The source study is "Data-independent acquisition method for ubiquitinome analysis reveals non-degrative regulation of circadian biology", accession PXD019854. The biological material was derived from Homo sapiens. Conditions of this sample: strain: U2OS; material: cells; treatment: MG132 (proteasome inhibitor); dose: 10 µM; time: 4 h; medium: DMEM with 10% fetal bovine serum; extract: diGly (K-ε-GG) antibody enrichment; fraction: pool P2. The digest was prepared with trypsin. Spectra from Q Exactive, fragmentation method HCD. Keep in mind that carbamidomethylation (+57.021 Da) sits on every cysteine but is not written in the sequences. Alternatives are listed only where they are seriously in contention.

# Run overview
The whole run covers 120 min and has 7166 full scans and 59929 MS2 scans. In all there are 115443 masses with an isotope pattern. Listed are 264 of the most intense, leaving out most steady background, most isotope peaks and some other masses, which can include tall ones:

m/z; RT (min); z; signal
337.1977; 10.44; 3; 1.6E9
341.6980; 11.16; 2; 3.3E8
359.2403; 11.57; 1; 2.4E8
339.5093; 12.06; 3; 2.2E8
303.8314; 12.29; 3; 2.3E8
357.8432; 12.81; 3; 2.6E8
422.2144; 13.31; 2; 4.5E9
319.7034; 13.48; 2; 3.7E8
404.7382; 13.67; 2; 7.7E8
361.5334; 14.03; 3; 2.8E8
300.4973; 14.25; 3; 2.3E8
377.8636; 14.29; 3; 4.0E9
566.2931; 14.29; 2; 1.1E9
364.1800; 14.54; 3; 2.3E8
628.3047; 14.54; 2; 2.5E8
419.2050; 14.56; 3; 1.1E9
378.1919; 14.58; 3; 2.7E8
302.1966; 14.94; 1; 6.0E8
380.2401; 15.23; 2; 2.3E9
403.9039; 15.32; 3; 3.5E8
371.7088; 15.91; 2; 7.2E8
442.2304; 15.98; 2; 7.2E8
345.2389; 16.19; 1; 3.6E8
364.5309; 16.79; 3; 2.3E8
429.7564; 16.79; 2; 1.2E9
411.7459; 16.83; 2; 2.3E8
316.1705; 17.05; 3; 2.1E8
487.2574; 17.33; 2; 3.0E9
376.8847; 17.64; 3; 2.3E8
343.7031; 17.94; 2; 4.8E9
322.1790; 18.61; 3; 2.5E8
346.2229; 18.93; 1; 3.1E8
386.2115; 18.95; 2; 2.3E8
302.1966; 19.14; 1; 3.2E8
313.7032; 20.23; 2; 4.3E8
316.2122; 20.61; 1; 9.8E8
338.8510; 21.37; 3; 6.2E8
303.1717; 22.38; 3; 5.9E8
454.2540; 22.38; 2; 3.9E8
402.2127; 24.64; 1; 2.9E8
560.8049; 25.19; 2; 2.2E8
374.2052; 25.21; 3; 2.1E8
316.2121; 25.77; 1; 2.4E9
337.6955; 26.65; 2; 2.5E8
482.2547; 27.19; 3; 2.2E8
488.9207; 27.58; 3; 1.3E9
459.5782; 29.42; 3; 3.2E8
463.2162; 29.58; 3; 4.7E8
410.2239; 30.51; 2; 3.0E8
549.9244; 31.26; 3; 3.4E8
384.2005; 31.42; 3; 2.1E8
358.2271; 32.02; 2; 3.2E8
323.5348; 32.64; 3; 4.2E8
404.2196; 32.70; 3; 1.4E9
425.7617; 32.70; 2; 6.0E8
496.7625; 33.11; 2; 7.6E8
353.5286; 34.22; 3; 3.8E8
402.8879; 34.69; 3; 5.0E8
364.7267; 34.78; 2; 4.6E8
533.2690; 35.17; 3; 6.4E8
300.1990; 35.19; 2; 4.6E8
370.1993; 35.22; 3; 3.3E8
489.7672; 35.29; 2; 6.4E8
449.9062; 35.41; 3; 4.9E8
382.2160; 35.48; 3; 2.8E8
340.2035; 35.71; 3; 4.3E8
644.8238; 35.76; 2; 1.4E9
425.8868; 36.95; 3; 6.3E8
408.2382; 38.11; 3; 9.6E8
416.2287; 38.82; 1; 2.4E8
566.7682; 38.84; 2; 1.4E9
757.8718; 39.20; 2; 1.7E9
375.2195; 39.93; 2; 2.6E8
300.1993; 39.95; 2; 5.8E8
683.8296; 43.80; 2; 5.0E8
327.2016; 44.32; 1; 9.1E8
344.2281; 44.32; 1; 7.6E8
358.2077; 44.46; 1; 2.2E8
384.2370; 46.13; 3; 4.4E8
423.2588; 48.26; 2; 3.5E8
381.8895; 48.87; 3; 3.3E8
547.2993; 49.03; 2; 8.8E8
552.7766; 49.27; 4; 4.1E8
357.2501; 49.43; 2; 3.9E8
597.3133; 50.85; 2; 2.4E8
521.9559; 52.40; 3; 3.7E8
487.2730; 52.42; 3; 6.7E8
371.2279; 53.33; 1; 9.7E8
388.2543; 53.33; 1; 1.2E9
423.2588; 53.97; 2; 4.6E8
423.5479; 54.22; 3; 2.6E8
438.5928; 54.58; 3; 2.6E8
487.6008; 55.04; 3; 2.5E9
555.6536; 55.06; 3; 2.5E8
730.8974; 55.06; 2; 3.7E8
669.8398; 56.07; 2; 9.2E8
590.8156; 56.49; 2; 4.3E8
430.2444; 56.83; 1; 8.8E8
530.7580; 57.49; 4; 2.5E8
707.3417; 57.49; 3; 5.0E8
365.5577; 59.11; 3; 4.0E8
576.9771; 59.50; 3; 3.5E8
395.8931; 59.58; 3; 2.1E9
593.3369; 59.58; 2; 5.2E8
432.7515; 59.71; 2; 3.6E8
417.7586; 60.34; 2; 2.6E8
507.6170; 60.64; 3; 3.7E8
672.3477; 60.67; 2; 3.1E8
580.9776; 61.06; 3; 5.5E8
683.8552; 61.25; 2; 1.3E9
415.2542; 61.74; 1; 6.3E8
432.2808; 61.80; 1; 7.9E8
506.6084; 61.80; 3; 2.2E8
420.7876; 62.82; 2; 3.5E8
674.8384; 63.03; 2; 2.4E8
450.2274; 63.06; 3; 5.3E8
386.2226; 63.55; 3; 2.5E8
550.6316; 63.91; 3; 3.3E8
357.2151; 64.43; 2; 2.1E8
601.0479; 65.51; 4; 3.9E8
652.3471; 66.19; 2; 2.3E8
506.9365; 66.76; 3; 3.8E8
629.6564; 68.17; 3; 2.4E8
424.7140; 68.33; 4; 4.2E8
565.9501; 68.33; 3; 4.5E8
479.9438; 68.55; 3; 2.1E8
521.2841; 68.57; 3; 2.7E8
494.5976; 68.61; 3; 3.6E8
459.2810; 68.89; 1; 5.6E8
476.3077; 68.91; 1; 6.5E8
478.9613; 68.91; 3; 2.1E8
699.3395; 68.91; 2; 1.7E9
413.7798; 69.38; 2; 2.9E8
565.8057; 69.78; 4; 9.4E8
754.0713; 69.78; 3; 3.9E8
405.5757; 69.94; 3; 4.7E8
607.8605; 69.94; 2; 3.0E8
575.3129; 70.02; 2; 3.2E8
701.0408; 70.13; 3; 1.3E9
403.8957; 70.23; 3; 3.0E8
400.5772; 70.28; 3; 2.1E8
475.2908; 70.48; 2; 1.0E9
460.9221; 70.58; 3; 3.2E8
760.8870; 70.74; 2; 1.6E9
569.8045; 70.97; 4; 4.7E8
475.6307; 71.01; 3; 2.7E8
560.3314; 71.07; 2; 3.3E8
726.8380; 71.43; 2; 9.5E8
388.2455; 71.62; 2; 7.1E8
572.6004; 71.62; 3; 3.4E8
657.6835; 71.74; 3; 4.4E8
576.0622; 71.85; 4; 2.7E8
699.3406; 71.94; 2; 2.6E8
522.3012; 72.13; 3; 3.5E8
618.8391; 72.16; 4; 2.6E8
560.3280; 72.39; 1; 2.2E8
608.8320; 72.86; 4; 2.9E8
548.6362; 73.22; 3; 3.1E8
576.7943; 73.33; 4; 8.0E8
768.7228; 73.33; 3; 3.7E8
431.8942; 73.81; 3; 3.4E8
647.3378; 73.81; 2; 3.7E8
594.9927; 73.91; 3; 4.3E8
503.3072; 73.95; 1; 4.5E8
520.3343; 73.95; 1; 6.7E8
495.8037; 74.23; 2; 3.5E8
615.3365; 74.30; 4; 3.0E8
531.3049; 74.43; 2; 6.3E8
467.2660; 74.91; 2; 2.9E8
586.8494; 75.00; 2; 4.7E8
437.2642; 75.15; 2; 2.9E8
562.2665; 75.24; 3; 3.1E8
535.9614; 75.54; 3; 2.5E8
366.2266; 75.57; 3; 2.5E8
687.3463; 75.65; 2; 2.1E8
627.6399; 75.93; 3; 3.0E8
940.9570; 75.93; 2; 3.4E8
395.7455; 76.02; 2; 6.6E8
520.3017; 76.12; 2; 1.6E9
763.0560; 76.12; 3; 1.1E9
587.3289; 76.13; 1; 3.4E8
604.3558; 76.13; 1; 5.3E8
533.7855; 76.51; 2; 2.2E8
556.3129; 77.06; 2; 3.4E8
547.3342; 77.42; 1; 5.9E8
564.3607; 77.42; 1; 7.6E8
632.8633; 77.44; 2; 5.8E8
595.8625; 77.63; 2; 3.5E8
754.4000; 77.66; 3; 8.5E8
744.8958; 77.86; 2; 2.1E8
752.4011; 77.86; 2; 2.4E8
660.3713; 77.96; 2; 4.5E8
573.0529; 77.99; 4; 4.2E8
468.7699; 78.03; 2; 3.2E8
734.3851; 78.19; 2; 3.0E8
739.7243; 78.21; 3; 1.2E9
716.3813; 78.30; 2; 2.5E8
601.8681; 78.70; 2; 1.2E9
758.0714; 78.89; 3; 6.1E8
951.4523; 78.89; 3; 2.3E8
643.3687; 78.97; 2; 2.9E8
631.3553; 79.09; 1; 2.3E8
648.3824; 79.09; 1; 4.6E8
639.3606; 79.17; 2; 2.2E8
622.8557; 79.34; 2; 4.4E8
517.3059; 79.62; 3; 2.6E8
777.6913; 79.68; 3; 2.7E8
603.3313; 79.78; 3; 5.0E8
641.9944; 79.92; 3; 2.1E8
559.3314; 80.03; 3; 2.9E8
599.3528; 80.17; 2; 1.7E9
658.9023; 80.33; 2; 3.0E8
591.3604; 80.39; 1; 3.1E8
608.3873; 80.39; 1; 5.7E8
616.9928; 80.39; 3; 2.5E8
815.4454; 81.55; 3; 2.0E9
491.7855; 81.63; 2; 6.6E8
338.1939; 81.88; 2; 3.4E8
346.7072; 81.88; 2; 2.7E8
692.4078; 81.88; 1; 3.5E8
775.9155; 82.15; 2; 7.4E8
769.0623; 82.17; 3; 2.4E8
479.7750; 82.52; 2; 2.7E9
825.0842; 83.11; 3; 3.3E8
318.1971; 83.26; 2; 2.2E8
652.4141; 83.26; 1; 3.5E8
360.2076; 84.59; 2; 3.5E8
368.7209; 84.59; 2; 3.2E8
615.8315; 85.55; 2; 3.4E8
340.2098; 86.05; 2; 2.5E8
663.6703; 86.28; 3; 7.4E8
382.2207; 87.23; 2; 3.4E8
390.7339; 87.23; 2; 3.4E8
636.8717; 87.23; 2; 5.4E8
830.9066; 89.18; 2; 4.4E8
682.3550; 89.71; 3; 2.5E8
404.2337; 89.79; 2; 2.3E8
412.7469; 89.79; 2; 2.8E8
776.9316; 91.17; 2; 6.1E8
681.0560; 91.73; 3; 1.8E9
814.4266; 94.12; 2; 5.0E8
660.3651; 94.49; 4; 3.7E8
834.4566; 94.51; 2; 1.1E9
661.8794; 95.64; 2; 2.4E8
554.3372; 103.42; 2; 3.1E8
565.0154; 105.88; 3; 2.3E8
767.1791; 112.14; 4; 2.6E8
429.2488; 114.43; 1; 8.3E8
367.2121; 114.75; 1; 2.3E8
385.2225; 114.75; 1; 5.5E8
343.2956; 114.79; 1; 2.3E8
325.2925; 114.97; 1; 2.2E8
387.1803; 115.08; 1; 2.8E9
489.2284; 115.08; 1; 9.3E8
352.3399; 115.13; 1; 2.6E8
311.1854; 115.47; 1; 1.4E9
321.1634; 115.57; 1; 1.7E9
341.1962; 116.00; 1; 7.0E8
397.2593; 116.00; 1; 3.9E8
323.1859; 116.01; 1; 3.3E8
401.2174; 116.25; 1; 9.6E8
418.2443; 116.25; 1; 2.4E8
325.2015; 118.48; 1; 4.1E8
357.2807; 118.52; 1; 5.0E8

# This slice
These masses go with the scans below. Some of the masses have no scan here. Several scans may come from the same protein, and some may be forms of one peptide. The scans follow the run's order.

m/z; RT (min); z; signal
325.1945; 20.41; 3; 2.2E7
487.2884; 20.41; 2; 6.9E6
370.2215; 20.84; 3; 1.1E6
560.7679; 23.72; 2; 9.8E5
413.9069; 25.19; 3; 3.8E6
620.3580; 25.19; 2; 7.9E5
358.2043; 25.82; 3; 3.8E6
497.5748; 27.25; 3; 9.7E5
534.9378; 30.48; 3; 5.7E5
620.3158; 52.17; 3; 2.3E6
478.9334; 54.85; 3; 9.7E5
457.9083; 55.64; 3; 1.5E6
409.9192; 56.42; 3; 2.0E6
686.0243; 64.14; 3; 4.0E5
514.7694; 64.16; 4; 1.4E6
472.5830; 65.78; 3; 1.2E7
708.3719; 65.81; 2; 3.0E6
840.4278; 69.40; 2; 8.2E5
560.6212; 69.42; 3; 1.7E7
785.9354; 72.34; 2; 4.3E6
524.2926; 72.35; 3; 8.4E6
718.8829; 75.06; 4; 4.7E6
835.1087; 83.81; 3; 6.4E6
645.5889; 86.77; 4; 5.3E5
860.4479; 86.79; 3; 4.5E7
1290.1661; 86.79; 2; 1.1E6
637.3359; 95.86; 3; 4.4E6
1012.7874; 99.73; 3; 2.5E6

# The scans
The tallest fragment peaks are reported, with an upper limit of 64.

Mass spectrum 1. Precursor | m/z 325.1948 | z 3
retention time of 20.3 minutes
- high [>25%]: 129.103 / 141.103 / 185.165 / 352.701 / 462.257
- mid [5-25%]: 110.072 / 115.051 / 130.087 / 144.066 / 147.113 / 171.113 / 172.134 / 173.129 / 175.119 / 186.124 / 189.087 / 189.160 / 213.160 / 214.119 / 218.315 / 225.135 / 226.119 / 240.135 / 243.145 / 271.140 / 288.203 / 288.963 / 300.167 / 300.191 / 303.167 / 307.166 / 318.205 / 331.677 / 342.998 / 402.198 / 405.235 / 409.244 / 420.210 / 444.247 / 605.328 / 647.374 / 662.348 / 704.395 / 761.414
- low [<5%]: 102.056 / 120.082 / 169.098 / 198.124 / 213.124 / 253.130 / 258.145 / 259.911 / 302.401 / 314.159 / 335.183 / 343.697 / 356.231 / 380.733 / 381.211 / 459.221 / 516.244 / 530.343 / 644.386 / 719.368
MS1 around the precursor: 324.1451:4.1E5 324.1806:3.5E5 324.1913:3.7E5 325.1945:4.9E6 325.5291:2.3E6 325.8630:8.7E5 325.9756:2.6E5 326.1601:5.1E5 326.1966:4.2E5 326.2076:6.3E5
Fragment ions: 102.056 immonium E; 129.103 y1-H2O; 130.087 y1-NH3; 147.113 y1; 185.165 a2; 213.160 b2; 303.167 y4 2+; 331.677 y5 2+; 381.211 y6 2+; 459.221 internal K(+114.04)ES; 516.244 internal GK(+114.04)ES; 605.328 y4; 662.348 y5; 761.414 y6
Interpretation: VIVGK(+114.04)ESK
Match confidence: highly likely

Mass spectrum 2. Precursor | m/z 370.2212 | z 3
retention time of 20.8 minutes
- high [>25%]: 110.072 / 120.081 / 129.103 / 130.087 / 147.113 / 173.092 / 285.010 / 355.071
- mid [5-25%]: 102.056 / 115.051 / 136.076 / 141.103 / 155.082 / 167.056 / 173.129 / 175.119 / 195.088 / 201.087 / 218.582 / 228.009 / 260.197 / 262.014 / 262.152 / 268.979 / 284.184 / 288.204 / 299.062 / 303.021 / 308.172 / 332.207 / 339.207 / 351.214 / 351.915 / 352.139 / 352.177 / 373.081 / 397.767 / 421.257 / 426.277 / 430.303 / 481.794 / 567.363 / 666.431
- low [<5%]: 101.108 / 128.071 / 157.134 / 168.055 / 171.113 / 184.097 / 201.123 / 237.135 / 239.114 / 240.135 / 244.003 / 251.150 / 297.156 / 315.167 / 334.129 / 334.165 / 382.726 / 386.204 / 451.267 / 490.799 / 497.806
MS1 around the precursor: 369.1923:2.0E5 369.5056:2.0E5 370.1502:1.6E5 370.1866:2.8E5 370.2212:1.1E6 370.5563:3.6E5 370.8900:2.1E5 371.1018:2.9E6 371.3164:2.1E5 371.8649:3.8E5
Fragment ions: 101.108 immonium K; 102.056 immonium E; 110.072 immonium H; 129.103 y1-H2O; 130.087 y1-NH3; 147.113 y1; 173.092 a2; 201.087 b2; 260.197 y2; 284.184 y5 2+; 308.172 internal HGL; 421.257 internal HGLL; 430.303 y4; 567.363 y5; 666.431 y6
Interpretation: AEK(+114.04)VHGLLK
Match confidence: almost certain

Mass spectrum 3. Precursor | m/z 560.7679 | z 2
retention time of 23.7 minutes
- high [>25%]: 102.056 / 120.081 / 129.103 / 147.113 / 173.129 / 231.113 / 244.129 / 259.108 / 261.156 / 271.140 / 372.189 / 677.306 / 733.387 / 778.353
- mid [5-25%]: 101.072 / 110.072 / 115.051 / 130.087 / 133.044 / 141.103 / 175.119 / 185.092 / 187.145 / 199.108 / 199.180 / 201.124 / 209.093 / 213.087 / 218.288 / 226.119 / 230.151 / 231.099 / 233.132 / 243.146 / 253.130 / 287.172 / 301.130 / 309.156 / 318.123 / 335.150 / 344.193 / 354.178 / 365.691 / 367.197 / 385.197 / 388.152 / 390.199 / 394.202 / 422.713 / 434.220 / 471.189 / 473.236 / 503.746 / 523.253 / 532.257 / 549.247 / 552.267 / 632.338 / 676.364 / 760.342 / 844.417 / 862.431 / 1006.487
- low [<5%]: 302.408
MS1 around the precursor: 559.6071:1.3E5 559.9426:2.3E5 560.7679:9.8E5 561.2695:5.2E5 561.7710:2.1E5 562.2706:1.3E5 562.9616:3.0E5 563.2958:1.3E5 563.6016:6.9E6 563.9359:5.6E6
Fragment ions: 101.072 immonium Q; 102.056 immonium E; 120.081 immonium F; 129.103 y1-H2O; 130.087 y1-NH3; 147.113 y1; 231.113 a2; 243.146 y2-H2O; 244.129 y2-NH3; 259.108 b2; 261.156 y2; 367.197 y5 2+; 372.189 y3-H2O; 388.152 b3; 390.199 y3; 422.713 y6-H2O 2+; 471.189 b4-H2O; 473.236 internal ETK(+114.04); 632.338 y4; 733.387 y5; 844.417 y6-H2O; 862.431 y6
Interpretation: (-17.03)-QFETK(+114.04)ENK
Match confidence: almost certain

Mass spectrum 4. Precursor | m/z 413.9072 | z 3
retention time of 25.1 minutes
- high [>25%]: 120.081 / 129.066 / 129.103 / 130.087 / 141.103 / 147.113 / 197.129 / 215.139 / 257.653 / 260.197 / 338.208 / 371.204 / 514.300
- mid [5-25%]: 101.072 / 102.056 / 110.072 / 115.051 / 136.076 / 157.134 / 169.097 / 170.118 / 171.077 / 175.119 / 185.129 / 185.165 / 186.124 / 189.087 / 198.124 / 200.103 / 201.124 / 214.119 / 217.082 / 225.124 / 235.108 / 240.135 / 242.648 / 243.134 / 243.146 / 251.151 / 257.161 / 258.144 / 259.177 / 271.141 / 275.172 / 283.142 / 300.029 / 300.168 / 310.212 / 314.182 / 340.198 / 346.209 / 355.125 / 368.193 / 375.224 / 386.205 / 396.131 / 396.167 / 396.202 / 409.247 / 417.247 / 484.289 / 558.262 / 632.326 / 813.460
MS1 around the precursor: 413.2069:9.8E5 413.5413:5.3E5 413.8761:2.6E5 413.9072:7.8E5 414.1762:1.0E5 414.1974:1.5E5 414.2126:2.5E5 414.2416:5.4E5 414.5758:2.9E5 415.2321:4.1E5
Fragment ions: 101.072 immonium Q; 102.056 a1; 129.103 y1-H2O; 130.087 y1-NH3; 147.113 y1; 215.139 a2; 225.124 b2-H2O; 240.135 internal PAA; 243.134 b2; 257.161 y2-H2O; 257.653 y5 2+; 258.144 y2-NH3; 271.141 internal AAQ; 275.172 y2; 338.208 b3-H2O; 346.209 y3; 368.193 internal PAAQ; 371.204 internal AGK(+114.04); 409.247 b4-H2O; 417.247 y4; 484.289 internal LAGK(+114.04); 514.300 y5; 813.460 y7
Interpretation: EILAGK(+114.04)PAAQK
Match confidence: almost certain

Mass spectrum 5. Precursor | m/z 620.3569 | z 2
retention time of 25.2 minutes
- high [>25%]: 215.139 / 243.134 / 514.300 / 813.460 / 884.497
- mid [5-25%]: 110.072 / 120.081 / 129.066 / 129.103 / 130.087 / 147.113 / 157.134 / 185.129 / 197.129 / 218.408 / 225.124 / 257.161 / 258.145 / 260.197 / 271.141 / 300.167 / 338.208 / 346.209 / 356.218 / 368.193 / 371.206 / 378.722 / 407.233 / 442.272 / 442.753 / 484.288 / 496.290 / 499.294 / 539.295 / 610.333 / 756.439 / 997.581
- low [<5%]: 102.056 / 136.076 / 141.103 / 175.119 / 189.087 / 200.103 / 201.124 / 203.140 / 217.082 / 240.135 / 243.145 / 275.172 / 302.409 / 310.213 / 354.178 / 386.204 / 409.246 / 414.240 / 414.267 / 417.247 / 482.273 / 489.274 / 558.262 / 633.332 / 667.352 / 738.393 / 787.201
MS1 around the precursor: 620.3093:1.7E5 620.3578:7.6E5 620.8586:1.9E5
The same neutral mass as scan 4, in a different charge state and at about the same time. The peaks in common include scan 4's b2, y1, y2, y3, y4, y5 and y7.
Fragment ions: 102.056 a1; 129.066 internal AG; 129.103 y1-H2O; 130.087 y1-NH3; 147.113 y1; 157.134 internal LA-CO; 185.129 internal LA; 200.103 internal AQ; 215.139 a2; 225.124 b2-H2O; 240.135 internal PAA; 243.134 b2; 257.161 y2-H2O; 258.145 y2-NH3; 271.141 internal AAQ; 275.172 y2; 300.167 internal GK(+114.04); 338.208 b3-H2O; 346.209 y3; 356.218 b3; 368.193 internal PAAQ; 371.206 internal AGK(+114.04); 378.722 y6 2+; 407.233 y7 2+; 409.246 b4-H2O; 417.247 y4; 442.753 y8 2+; 482.273 internal K(+114.04)PAA; 484.288 internal LAGK(+114.04); 499.294 y9 2+; 514.300 y5; 756.439 y6; 813.460 y7; 884.497 y8; 997.581 y9
Interpretation: EILAGK(+114.04)PAAQK
Match confidence: almost certain

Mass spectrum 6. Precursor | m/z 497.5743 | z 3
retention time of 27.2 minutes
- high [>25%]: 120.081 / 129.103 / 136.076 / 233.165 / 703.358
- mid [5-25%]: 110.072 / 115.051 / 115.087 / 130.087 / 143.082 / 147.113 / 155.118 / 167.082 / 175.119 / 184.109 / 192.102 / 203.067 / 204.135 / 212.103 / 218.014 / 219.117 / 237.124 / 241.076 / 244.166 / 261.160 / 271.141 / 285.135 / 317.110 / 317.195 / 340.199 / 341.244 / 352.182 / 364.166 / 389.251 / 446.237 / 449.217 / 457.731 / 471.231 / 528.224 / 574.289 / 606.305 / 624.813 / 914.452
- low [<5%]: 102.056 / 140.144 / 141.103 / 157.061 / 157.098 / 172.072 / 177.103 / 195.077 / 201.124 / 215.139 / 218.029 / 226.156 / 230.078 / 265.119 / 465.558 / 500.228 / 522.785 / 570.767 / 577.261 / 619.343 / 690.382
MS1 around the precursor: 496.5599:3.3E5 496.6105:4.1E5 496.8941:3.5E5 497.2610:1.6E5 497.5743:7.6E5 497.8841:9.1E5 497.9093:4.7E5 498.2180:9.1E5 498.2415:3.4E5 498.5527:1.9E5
Fragment ions: 120.081 immonium F; 129.103 y1-H2O; 130.087 y1-NH3; 147.113 y1; 184.109 internal NP-CO; 201.124 internal LS; 203.067 internal SD; 204.135 y2; 212.103 internal NP; 230.078 internal DN; 233.165 a2; 261.160 b2; 317.110 internal SDN; 340.199 internal PK(+114.04); 352.182 y5 2+; 364.166 y3; 449.217 y7-NH3 2+; 457.731 y7 2+; 500.228 internal PK(+114.04)C; 577.261 b5; 606.305 y4; 703.358 y5; 914.452 y7
Interpretation: FLSDNPNPK(+114.04)CGK
Match confidence: almost certain

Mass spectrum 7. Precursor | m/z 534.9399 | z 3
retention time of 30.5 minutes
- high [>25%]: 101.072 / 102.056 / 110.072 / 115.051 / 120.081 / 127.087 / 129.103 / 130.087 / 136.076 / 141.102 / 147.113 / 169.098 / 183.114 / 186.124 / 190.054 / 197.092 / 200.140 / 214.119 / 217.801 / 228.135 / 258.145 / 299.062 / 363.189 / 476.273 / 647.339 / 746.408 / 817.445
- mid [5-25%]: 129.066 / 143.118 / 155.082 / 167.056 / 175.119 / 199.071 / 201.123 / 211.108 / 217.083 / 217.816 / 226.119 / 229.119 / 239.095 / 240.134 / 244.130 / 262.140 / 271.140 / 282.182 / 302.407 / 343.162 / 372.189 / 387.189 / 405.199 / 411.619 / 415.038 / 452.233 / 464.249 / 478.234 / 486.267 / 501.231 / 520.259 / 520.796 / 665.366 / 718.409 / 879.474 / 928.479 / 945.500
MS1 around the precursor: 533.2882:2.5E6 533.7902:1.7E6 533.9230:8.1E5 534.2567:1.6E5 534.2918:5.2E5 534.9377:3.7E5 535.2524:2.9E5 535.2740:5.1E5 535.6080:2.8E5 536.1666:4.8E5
Fragment ions: 101.072 immonium Q; 102.056 immonium E; 129.103 y1-H2O; 130.087 y1-NH3; 147.113 y1; 186.124 a2; 197.092 b2-NH3; 214.119 b2; 258.145 y2-H2O; 343.162 internal NLD; 387.189 y3-H2O; 405.199 y3; 464.249 y7-H2O 2+; 501.231 internal K(+114.04)EE; 647.339 y4; 746.408 y5; 817.445 y6; 928.479 y7-NH3; 945.500 y7
Interpretation: VNLDSEQAVK(+114.04)EEK
Match confidence: almost certain

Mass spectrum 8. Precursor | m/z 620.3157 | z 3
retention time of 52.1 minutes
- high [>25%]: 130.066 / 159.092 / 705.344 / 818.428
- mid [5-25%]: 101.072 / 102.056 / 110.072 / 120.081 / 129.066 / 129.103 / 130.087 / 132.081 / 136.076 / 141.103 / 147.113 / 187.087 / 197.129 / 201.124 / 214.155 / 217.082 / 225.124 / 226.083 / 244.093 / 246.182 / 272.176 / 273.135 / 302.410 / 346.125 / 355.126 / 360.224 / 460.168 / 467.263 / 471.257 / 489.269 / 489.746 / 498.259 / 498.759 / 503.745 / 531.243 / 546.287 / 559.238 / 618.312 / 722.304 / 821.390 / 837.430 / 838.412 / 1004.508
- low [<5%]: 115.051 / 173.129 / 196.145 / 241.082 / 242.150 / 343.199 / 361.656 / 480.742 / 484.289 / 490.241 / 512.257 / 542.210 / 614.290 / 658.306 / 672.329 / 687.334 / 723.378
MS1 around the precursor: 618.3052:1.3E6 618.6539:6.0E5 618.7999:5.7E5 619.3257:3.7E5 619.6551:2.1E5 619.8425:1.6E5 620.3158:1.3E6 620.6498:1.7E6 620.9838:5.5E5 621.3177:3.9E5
Fragment ions: 101.072 a1; 102.056 immonium E; 129.103 y1-H2O; 130.087 y1-NH3; 147.113 y1; 159.092 immonium W; 173.129 internal LS-CO; 201.124 internal LS; 214.155 a2; 217.082 internal SE; 225.124 b2-NH3; 226.083 internal EN-H2O; 242.150 b2; 244.093 internal EN; 246.182 y2; 343.199 y3-NH3; 346.125 internal SEE; 360.224 y3; 460.168 internal SEEN; 467.263 b3-NH3; 471.257 y4-H2O; 484.289 b3; 489.269 y4; 512.257 b7-H2O 2+; 614.290 internal K(+114.04)QEN; 618.312 y5; 687.334 y6-H2O; 705.344 y6; 723.378 b5-H2O; 818.428 y7; 837.430 b6-H2O; 838.412 b6-NH3; 1004.508 y8
Interpretation: QLK(+114.04)QENWLSEENVK
Match confidence: almost certain

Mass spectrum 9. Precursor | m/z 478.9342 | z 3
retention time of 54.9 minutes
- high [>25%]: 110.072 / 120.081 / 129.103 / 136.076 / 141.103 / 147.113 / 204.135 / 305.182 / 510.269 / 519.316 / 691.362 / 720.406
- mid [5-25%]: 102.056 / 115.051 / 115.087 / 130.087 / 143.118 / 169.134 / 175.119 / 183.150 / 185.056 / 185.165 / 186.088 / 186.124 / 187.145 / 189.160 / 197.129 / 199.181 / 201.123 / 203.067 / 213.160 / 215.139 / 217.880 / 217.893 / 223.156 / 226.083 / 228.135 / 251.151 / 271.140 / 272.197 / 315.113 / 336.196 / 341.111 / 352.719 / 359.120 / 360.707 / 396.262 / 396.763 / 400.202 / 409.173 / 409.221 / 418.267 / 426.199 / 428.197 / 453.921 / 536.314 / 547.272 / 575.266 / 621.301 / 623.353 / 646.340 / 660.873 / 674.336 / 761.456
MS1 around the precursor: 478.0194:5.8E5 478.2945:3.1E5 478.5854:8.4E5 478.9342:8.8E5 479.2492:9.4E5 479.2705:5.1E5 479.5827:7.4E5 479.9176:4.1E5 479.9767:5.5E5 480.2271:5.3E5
Fragment ions: no ion series assigned
Interpretation: no peptide assigned

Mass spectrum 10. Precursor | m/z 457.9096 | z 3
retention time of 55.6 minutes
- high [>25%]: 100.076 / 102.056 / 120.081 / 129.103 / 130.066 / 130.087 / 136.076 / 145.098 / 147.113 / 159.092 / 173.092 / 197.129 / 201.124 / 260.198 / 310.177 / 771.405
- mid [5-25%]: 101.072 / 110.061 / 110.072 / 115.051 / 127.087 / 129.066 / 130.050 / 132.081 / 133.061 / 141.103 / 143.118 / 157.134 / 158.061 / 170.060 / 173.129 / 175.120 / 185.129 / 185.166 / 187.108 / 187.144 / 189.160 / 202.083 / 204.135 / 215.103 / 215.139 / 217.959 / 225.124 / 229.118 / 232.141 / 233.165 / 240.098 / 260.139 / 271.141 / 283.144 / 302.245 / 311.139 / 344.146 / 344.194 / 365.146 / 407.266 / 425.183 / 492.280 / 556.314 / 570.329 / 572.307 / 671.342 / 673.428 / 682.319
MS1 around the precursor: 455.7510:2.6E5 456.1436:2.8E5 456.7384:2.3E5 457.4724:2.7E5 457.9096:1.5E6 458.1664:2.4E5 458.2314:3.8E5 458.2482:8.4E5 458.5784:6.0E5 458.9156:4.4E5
Fragment ions: 120.081 immonium F; 129.103 y1-H2O; 130.087 y1-NH3; 136.076 immonium Y; 145.098 a2; 147.113 y1; 159.092 immonium W; 173.092 b2; 204.135 y3 2+; 260.198 y2; 365.146 internal SNY; 407.266 y3; 425.183 internal NYF; 570.329 y4; 771.405 y6
Interpretation: ATWK(+114.04)SNYFLK
Match confidence: almost certain

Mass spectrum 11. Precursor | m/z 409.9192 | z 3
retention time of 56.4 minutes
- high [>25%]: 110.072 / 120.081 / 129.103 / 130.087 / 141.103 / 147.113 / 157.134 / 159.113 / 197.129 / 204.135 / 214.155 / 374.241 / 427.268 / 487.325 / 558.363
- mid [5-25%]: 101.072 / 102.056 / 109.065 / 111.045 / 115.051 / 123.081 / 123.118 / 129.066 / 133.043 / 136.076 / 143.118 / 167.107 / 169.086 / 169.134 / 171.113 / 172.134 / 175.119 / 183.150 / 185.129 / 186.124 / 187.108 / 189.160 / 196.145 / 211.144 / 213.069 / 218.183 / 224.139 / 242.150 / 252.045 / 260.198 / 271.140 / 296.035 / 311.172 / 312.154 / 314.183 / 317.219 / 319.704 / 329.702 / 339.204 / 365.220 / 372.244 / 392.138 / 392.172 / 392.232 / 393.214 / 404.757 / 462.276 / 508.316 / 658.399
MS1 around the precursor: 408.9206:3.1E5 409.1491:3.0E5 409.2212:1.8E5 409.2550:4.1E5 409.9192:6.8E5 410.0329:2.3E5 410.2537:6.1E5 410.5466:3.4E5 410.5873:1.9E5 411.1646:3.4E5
Fragment ions: 101.072 a1; 129.103 y1-H2O; 130.087 y1-NH3; 147.113 y1; 159.113 y3 2+; 186.124 y2-H2O; 187.108 y2-NH3; 204.135 y2; 214.155 a2; 224.139 b2-H2O; 242.150 b2; 311.172 b3-H2O; 312.154 b3-NH3; 317.219 y3; 374.241 y4; 427.268 internal K(+114.04)AL; 487.325 y5; 558.363 y6
Interpretation: QISVK(+114.04)ALGIGK
Match confidence: almost certain

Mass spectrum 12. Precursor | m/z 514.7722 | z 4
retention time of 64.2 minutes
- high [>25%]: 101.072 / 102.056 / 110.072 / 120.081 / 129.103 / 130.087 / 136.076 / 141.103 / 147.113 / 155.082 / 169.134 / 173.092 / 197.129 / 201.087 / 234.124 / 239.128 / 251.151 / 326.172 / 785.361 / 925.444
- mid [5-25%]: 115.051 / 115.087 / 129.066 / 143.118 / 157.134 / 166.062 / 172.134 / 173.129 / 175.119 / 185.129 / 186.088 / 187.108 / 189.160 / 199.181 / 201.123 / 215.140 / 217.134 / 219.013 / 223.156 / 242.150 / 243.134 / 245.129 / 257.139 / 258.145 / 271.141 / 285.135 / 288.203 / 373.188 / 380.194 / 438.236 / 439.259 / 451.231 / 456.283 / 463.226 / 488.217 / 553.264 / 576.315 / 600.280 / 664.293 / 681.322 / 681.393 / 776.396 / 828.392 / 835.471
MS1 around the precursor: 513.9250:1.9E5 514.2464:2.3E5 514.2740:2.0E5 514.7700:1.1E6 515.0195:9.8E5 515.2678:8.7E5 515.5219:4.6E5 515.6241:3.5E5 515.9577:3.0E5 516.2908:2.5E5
Fragment ions: 101.072 immonium Q; 102.056 immonium E; 110.072 immonium H; 120.081 immonium F; 129.103 y1-H2O; 130.087 y1-NH3; 136.076 immonium Y; 147.113 y1; 173.092 a2; 201.087 b2; 258.145 y2-NH3; 326.172 internal PVE; 373.188 internal PFQ; 380.194 internal ELH; 438.236 y3; 439.259 internal PVEL; 451.231 b4; 463.226 y7 2+; 488.217 internal PFQD; 553.264 y4; 664.293 y5-NH3; 681.322 y5; 681.393 internal PVELK(+114.04); 776.396 b7; 828.392 y6; 925.444 y7
Interpretation: AELHPVELK(+114.04)PFQDYQK
Match confidence: highly likely

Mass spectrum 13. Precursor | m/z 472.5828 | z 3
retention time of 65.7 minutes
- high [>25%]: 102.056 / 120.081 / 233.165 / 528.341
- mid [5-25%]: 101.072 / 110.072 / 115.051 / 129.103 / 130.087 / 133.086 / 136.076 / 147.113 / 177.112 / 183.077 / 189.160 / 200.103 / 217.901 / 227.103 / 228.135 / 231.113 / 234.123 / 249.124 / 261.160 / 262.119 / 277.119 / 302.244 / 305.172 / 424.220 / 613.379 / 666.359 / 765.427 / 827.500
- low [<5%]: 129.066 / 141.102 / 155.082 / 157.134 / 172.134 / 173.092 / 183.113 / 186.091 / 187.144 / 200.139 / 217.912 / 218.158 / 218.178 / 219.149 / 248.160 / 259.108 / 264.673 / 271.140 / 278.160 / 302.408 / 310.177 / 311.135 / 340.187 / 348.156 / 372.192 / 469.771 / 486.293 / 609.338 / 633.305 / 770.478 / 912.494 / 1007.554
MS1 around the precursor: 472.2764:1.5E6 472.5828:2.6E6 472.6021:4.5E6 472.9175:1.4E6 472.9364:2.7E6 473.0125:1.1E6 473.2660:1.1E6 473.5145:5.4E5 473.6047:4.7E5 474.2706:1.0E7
Fragment ions: 102.056 a1; 120.081 immonium F; 129.103 y1-H2O; 130.087 y1-NH3; 136.076 immonium Y; 147.113 y1; 200.139 internal IN-CO; 228.135 internal IN; 233.165 internal FI-CO; 234.123 internal NF-CO; 249.124 a2; 259.108 b2-H2O; 261.160 internal FI; 262.119 internal NF; 277.119 b2; 310.177 y2; 372.192 b3-H2O; 424.220 y3; 633.305 b5-H2O; 666.359 y4; 765.427 y5; 912.494 y6
Interpretation: EFINFVK(+114.04)NYK
Match confidence: almost certain

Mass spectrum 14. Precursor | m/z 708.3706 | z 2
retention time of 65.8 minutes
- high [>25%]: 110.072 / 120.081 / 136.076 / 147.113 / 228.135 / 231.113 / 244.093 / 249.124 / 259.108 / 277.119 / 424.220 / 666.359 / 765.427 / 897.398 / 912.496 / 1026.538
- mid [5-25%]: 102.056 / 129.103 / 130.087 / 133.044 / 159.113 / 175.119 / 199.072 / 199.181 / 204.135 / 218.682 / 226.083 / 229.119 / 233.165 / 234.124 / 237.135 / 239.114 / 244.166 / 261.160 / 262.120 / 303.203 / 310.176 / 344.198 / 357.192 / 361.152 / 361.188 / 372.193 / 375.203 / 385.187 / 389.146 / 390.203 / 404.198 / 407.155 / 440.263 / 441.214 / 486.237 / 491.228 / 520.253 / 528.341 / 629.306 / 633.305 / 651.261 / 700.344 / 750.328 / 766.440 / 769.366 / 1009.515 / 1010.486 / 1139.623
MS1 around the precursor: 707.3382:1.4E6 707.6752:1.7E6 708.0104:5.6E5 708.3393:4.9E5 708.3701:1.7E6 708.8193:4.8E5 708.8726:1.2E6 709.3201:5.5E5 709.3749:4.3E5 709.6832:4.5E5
The same neutral mass as scan 13, in a different charge state and at about the same time. Recurring here: that scan's b2, y1, y2, y3, y4, y5 and y6.
Fragment ions: 102.056 a1; 120.081 immonium F; 129.103 y1-H2O; 130.087 y1-NH3; 136.076 immonium Y; 147.113 y1; 228.135 internal IN; 233.165 internal FI-CO; 234.124 internal NF-CO; 249.124 a2; 259.108 b2-H2O; 261.160 internal FI; 262.120 internal NF; 277.119 b2; 310.176 y2; 361.188 internal NFV; 372.193 b3-H2O; 375.203 internal FIN; 390.203 b3; 424.220 y3; 486.237 b4-H2O; 520.253 internal K(+114.04)NY; 633.305 b5-H2O; 666.359 y4; 765.427 y5; 912.496 y6; 1009.515 y7-NH3; 1026.538 y7; 1139.623 y8
Interpretation: EFINFVK(+114.04)NYK
Match confidence: almost certain
Likely also present: ENYLFVCSCPK/2 at m/z 708.82, with 244.093 b2; 244.166 y2; 404.198 y3; 407.155 b3; 491.228 y4; 651.261 y5; 750.328 y6; 897.398 y7; 1010.486 y8

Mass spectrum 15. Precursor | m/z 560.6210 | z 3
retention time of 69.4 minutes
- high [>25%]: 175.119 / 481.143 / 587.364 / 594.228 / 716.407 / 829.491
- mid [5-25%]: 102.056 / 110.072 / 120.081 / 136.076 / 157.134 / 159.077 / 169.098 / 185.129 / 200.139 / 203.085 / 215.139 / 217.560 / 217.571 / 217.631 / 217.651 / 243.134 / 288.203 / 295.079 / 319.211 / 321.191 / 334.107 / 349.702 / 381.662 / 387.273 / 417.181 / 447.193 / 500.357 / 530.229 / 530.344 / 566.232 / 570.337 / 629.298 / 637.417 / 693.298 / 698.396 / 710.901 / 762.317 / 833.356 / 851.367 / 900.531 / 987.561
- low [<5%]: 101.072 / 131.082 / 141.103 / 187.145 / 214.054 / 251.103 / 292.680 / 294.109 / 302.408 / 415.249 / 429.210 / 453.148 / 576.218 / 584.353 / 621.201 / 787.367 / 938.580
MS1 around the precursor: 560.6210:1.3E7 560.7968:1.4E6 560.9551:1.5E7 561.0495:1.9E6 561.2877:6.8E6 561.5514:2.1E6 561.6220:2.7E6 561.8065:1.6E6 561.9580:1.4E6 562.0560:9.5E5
Fragment ions: 102.056 immonium E; 131.082 internal SA-CO; 157.134 internal AL-CO; 159.077 internal SA; 175.119 y1; 185.129 internal AL; 215.139 internal EI-CO; 243.134 internal EI; 288.203 y2; 295.079 b2; 334.107 internal M(+15.99)GE; 349.702 y5-H2O 2+; 415.249 y6 2+; 429.210 internal EGK(+114.04); 447.193 internal M(+15.99)GEI; 453.148 a4; 481.143 b4; 530.229 b5-CH4SO; 530.344 y3; 566.232 a5; 570.337 y4-NH3; 576.218 b5-H2O; 587.364 y4; 594.228 b5; 629.298 b6-CH4SO; 693.298 b6; 698.396 y5-H2O; 716.407 y5; 762.317 b7-H2O; 787.367 b8-CH4SO; 829.491 y6; 833.356 b8-H2O; 851.367 b8; 900.531 y7; 987.561 y8
Interpretation: M(+15.99)M(+15.99)GEIVSALEGK(+114.04)IR
Match confidence: almost certain

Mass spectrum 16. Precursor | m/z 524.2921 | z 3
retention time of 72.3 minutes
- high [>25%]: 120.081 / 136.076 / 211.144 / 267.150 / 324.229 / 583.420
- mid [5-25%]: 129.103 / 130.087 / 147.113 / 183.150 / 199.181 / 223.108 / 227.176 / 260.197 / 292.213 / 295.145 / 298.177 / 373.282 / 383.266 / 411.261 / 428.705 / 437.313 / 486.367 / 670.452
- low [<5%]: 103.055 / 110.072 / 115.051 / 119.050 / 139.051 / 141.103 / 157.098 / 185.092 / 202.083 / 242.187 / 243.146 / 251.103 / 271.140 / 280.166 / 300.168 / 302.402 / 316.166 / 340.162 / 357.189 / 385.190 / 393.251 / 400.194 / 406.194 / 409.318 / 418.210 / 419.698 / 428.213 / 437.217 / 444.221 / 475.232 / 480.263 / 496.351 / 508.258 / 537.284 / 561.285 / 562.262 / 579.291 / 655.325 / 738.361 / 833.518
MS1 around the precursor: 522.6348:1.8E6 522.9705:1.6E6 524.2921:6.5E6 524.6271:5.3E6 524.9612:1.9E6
Fragment ions: 120.081 immonium F; 129.103 y1-H2O; 130.087 y1-NH3; 136.076 immonium Y; 147.113 y1; 157.098 internal SP-CO; 183.150 internal PL-CO; 185.092 internal SP; 199.181 internal LL-CO; 202.083 internal NS; 211.144 internal PL; 223.108 internal SY-CO; 227.176 internal LL; 242.187 y2-H2O; 251.103 internal SY; 260.197 y2; 267.150 a2; 280.166 internal SPL-H2O; 292.213 y5 2+; 295.145 b2; 298.177 internal SPL; 324.229 internal PLL; 357.189 internal K(+114.04)N; 373.282 y3; 411.261 internal SPLL; 437.313 internal PLLL; 444.221 internal K(+114.04)NS; 486.367 y4; 537.284 b3; 583.420 y5; 670.452 y6; 738.361 b5; 833.518 y7
Interpretation: FFK(+114.04)NSYSPLLLK
Match confidence: almost certain

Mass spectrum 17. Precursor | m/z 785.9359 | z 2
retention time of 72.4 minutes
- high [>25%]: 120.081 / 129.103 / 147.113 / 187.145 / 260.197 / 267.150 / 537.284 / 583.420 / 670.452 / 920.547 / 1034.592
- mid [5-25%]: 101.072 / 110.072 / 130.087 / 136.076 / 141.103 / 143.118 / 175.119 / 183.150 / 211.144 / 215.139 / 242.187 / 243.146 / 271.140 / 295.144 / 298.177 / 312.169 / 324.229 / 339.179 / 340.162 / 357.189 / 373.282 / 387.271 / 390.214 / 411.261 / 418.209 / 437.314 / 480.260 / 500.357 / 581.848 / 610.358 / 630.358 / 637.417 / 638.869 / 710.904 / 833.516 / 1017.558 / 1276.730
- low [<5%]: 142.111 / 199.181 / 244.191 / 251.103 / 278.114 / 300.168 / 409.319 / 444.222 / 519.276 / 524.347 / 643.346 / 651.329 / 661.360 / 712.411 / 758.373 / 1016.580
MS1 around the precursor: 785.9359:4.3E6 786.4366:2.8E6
Same neutral mass as scan 16, at another charge and at about the same time. Recurring here: that scan's b2, b3, y1, y2, y3, y5, y6 and y7.
Fragment ions: 120.081 immonium F; 129.103 y1-H2O; 130.087 y1-NH3; 136.076 immonium Y; 147.113 y1; 183.150 internal PL-CO; 211.144 internal PL; 242.187 y2-H2O; 251.103 internal SY; 260.197 y2; 267.150 a2; 295.144 b2; 298.177 internal SPL; 324.229 internal PLL; 357.189 internal K(+114.04)N; 373.282 y3; 390.214 internal FK(+114.04); 411.261 internal SPLL; 437.314 internal PLLL; 444.222 internal K(+114.04)NS; 519.276 b3-H2O; 537.284 b3; 583.420 y5; 630.358 y10-NH3 2+; 638.869 y10 2+; 651.329 b4; 670.452 y6; 833.516 y7; 920.547 y8; 1016.580 y9-H2O; 1017.558 y9-NH3; 1034.592 y9; 1276.730 y10
Interpretation: FFK(+114.04)NSYSPLLLK
Match confidence: almost certain

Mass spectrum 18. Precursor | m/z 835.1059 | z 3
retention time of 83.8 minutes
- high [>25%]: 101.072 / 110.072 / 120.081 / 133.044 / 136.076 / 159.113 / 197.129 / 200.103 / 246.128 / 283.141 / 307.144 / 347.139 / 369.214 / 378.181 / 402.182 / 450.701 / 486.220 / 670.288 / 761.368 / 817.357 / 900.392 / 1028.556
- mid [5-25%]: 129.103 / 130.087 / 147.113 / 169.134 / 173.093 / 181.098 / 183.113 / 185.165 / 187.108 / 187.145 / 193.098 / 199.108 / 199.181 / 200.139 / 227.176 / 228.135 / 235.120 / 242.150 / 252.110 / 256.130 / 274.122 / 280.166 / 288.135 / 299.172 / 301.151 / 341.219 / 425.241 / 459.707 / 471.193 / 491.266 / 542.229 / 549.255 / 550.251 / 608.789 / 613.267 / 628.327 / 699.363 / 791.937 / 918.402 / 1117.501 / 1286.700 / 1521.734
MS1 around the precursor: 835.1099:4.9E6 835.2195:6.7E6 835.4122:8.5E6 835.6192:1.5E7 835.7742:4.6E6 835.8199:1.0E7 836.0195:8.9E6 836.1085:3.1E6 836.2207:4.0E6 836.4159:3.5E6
Fragment ions: 101.072 immonium Q; 110.072 immonium H; 129.103 y1-H2O; 130.087 y1-NH3; 133.044 immonium C(cam); 136.076 immonium Y; 147.113 y1; 159.113 a2; 187.108 b2; 299.172 internal QIG; 341.219 internal IIN; 347.139 b3; 369.214 internal PTVA; 402.182 internal CLQ; 791.937 y15 2+; 1028.556 y9
Interpretation: SVCLQIGYPTVASVPHSIINGYK
Match confidence: about even

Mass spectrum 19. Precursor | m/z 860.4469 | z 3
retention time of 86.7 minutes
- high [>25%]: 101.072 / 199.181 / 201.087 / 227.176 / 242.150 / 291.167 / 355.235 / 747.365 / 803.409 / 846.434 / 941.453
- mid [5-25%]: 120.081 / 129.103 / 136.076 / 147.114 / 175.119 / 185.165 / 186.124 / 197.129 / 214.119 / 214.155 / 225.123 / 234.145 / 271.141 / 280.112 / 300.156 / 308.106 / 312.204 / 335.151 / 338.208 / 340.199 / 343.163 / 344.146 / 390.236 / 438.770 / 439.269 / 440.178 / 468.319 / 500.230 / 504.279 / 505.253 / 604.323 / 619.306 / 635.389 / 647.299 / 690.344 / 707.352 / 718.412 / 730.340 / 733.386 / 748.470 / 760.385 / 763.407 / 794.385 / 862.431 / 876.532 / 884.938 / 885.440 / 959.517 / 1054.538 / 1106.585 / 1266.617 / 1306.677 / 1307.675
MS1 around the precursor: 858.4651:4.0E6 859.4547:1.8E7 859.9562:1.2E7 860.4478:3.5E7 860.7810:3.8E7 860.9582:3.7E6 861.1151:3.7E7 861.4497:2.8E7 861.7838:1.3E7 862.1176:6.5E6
Fragment ions: 101.072 immonium Q; 120.081 immonium F; 129.103 y1-H2O; 136.076 immonium Y; 147.114 y1; 186.124 internal NV-CO; 199.181 a2; 214.119 internal NV; 214.155 internal IQ-CO; 227.176 b2; 234.145 y2; 242.150 internal IQ; 271.141 internal NVG; 280.112 internal CF-CO; 291.167 y3; 308.106 internal CF; 312.204 internal PK(+114.04)-CO; 338.208 b3-NH3; 340.199 internal PK(+114.04); 343.163 internal VGAD; 344.146 internal LDD; 355.235 b3; 390.236 y4; 468.319 b4; 500.230 internal PK(+114.04)C; 504.279 y5; 619.306 y6; 647.299 internal PK(+114.04)CF; 690.344 y7; 730.340 y8-NH3; 747.365 y8; 760.385 internal PK(+114.04)CFI; 803.409 y14 2+; 846.434 y9; 884.938 y15 2+; 885.440 y15 2+ isotope; 959.517 y10; 1106.585 y11; 1266.617 y12
Interpretation: IIQLLDDYPK(+114.04)CFIVGADNVGSK
Match confidence: almost certain

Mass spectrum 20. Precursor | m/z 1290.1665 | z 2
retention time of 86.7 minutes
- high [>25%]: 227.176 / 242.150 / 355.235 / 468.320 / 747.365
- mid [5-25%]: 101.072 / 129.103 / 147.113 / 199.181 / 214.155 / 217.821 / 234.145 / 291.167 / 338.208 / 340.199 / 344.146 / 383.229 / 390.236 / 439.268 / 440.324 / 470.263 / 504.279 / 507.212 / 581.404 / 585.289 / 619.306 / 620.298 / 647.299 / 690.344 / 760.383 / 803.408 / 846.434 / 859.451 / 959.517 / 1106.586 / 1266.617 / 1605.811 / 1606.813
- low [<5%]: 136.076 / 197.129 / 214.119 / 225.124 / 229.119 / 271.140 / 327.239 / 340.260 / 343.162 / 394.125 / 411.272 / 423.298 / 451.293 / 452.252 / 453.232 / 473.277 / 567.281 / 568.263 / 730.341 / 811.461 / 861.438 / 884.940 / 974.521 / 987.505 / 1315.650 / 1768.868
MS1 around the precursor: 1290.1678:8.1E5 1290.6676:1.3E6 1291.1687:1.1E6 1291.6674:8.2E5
Same neutral mass as scan 19, at another charge and at about the same time. Recurring here: that scan's y7, y8, y9, y10, y11, y12, y14 2+ and y15 2+.
Fragment ions: 101.072 immonium Q; 129.103 y1-H2O; 136.076 immonium Y; 147.113 y1; 199.181 a2; 214.119 internal NV; 214.155 internal IQ-CO; 227.176 b2; 229.119 internal LD; 234.145 y2; 242.150 internal IQ; 271.140 internal NVG; 291.167 y3; 327.239 a3; 338.208 b3-NH3; 340.199 internal PK(+114.04); 343.162 internal VGAD; 344.146 internal LDD; 355.235 b3; 390.236 y4; 394.125 internal DDY; 440.324 a4; 451.293 b4-NH3; 468.320 b4; 470.263 internal QLLD; 504.279 y5; 507.212 internal LDDY; 581.404 b5; 619.306 y6; 647.299 internal PK(+114.04)CF; 690.344 y7; 730.341 y8-NH3; 747.365 y8; 760.383 internal PK(+114.04)CFI; 803.408 y14 2+; 811.461 b7; 846.434 y9; 859.451 internal PK(+114.04)CFIV; 884.940 y15 2+; 959.517 y10; 974.521 b8; 1106.586 y11; 1266.617 y12; 1605.811 y14; 1606.813 y14 isotope; 1768.868 y15
Interpretation: IIQLLDDYPK(+114.04)CFIVGADNVGSK
Match confidence: almost certain

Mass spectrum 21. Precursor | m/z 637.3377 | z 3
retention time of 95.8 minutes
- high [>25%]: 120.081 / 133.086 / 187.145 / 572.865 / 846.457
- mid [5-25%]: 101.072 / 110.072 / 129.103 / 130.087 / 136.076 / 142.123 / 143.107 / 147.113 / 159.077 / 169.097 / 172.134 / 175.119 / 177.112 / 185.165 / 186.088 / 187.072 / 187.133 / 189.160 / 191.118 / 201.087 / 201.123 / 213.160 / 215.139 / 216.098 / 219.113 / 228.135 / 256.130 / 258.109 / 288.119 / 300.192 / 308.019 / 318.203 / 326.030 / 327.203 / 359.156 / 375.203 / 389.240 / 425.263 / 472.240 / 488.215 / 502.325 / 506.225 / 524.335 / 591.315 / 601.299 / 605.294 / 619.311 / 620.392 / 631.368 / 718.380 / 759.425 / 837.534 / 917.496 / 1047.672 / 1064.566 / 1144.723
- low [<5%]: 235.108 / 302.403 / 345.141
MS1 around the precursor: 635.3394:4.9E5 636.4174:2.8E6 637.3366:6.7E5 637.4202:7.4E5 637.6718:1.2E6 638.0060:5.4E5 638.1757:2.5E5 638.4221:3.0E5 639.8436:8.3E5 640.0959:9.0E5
Fragment ions: no ion series assigned
Interpretation: no confident match

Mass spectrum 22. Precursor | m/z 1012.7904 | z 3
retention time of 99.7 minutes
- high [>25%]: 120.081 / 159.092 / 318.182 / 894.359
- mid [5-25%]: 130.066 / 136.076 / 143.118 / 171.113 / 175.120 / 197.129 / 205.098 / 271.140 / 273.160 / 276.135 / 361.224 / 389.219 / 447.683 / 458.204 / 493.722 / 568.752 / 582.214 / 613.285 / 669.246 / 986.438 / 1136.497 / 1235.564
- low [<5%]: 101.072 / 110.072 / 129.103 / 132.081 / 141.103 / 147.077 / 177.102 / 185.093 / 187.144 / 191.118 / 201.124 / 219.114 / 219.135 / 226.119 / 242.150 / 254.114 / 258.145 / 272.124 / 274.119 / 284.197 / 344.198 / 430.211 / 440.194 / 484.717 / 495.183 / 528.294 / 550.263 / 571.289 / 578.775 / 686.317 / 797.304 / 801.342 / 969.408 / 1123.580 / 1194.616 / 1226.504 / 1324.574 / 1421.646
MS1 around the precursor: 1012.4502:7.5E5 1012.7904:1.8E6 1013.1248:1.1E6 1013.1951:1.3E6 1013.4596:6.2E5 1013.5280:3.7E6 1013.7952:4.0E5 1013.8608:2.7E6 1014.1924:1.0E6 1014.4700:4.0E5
Fragment ions: 101.072 immonium Q; 120.081 immonium F; 136.076 immonium Y; 143.118 a2; 159.092 immonium W; 171.113 b2; 175.120 y1; 177.102 internal GF-CO; 185.093 internal PS; 191.118 internal FA-CO; 205.098 internal GF; 219.114 internal FA; 226.119 internal PQ; 254.114 internal PSS-H2O; 272.124 internal PSS; 274.119 internal SW; 276.135 internal GFA; 318.182 b3; 361.224 a4; 389.219 b4; 447.683 y7 2+; 458.204 internal PSSW; 495.183 y3; 528.294 internal WVK(+114.04); 568.752 y8 2+; 571.289 internal PSSWI; 582.214 y4; 669.246 y5; 686.317 internal PSSWID; 797.304 y6; 894.359 y7; 1136.497 y8; 1235.564 y9; 1421.646 y10
Interpretation: IGFAPSSWIDDYFDWVK(+114.04)PQSSCCR selected as M+1
Match confidence: almost certain

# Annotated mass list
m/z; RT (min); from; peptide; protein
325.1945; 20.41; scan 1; VIVGK(+114.04)ESK; CDK13
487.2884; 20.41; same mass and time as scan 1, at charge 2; VIVGK(+114.04)ESK; CDK13
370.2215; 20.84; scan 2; AEK(+114.04)VHGLLK; GFOD2
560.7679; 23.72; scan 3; (-17.03)-QFETK(+114.04)ENK; POLR3C
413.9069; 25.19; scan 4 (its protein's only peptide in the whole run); EILAGK(+114.04)PAAQK; STX10 (rests on one peptide)
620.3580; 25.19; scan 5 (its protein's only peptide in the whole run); EILAGK(+114.04)PAAQK; STX10 (rests on one peptide)
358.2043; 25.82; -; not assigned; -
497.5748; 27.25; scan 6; FLSDNPNPK(+114.04)CGK; NPC1
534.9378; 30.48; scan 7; VNLDSEQAVK(+114.04)EEK; POLD3
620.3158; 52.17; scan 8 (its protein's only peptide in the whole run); QLK(+114.04)QENWLSEENVK; THAP5 (rests on one peptide)
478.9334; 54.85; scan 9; not assigned; -
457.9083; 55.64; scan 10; ATWK(+114.04)SNYFLK; RPLP0 (or a close relative)
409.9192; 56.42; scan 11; QISVK(+114.04)ALGIGK; GFOD2
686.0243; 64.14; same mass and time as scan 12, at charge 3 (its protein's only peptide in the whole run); AELHPVELK(+114.04)PFQDYQK; PRRC2A (rests on one peptide)
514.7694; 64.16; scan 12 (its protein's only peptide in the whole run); AELHPVELK(+114.04)PFQDYQK; PRRC2A (rests on one peptide)
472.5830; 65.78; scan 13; EFINFVK(+114.04)NYK; NPC1
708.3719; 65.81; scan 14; EFINFVK(+114.04)NYK; NPC1
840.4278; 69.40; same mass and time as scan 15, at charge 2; M(+15.99)M(+15.99)GEIVSALEGK(+114.04)IR; CCNF
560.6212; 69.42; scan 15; M(+15.99)M(+15.99)GEIVSALEGK(+114.04)IR; CCNF
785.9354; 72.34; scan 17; FFK(+114.04)NSYSPLLLK; NPC1
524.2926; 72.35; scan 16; FFK(+114.04)NSYSPLLLK; NPC1
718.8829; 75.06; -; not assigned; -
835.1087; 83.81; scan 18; SVCLQIGYPTVASVPHSIINGYK (uncertain); RPLP0, if the peptide is right
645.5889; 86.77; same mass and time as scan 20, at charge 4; IIQLLDDYPK(+114.04)CFIVGADNVGSK; RPLP0 (or a close relative)
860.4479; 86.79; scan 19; IIQLLDDYPK(+114.04)CFIVGADNVGSK; RPLP0 (or a close relative)
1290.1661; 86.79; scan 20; IIQLLDDYPK(+114.04)CFIVGADNVGSK; RPLP0 (or a close relative)
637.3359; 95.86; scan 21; not assigned; -
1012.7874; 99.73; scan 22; IGFAPSSWIDDYFDWVK(+114.04)PQSSCCR selected as M+1; NPC1

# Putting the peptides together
- Scans 2 and 11: 2 peptides of Glucose-fructose oxidoreductase domain-containing protein 2 (GFOD2, Q3B7J2). These scans cover residues 80-90 and 194-202 of its 385 residues.
- Scans 6, 13, 14, 16, 17 and 22: 4 peptides of NPC intracellular cholesterol transporter 1 (NPC1, O15118). These scans cover residues 586-595, 820-831, 935-958 and 1002-1013 of its 1278 residues.
- Scans 10, 19 and 20: 2 peptides of Large ribosomal subunit protein uL10 (RPLP0, P05388). These scans cover residues 7-38 of its 317 residues. Each could also come from a close relative. Scan 18 may belong here too.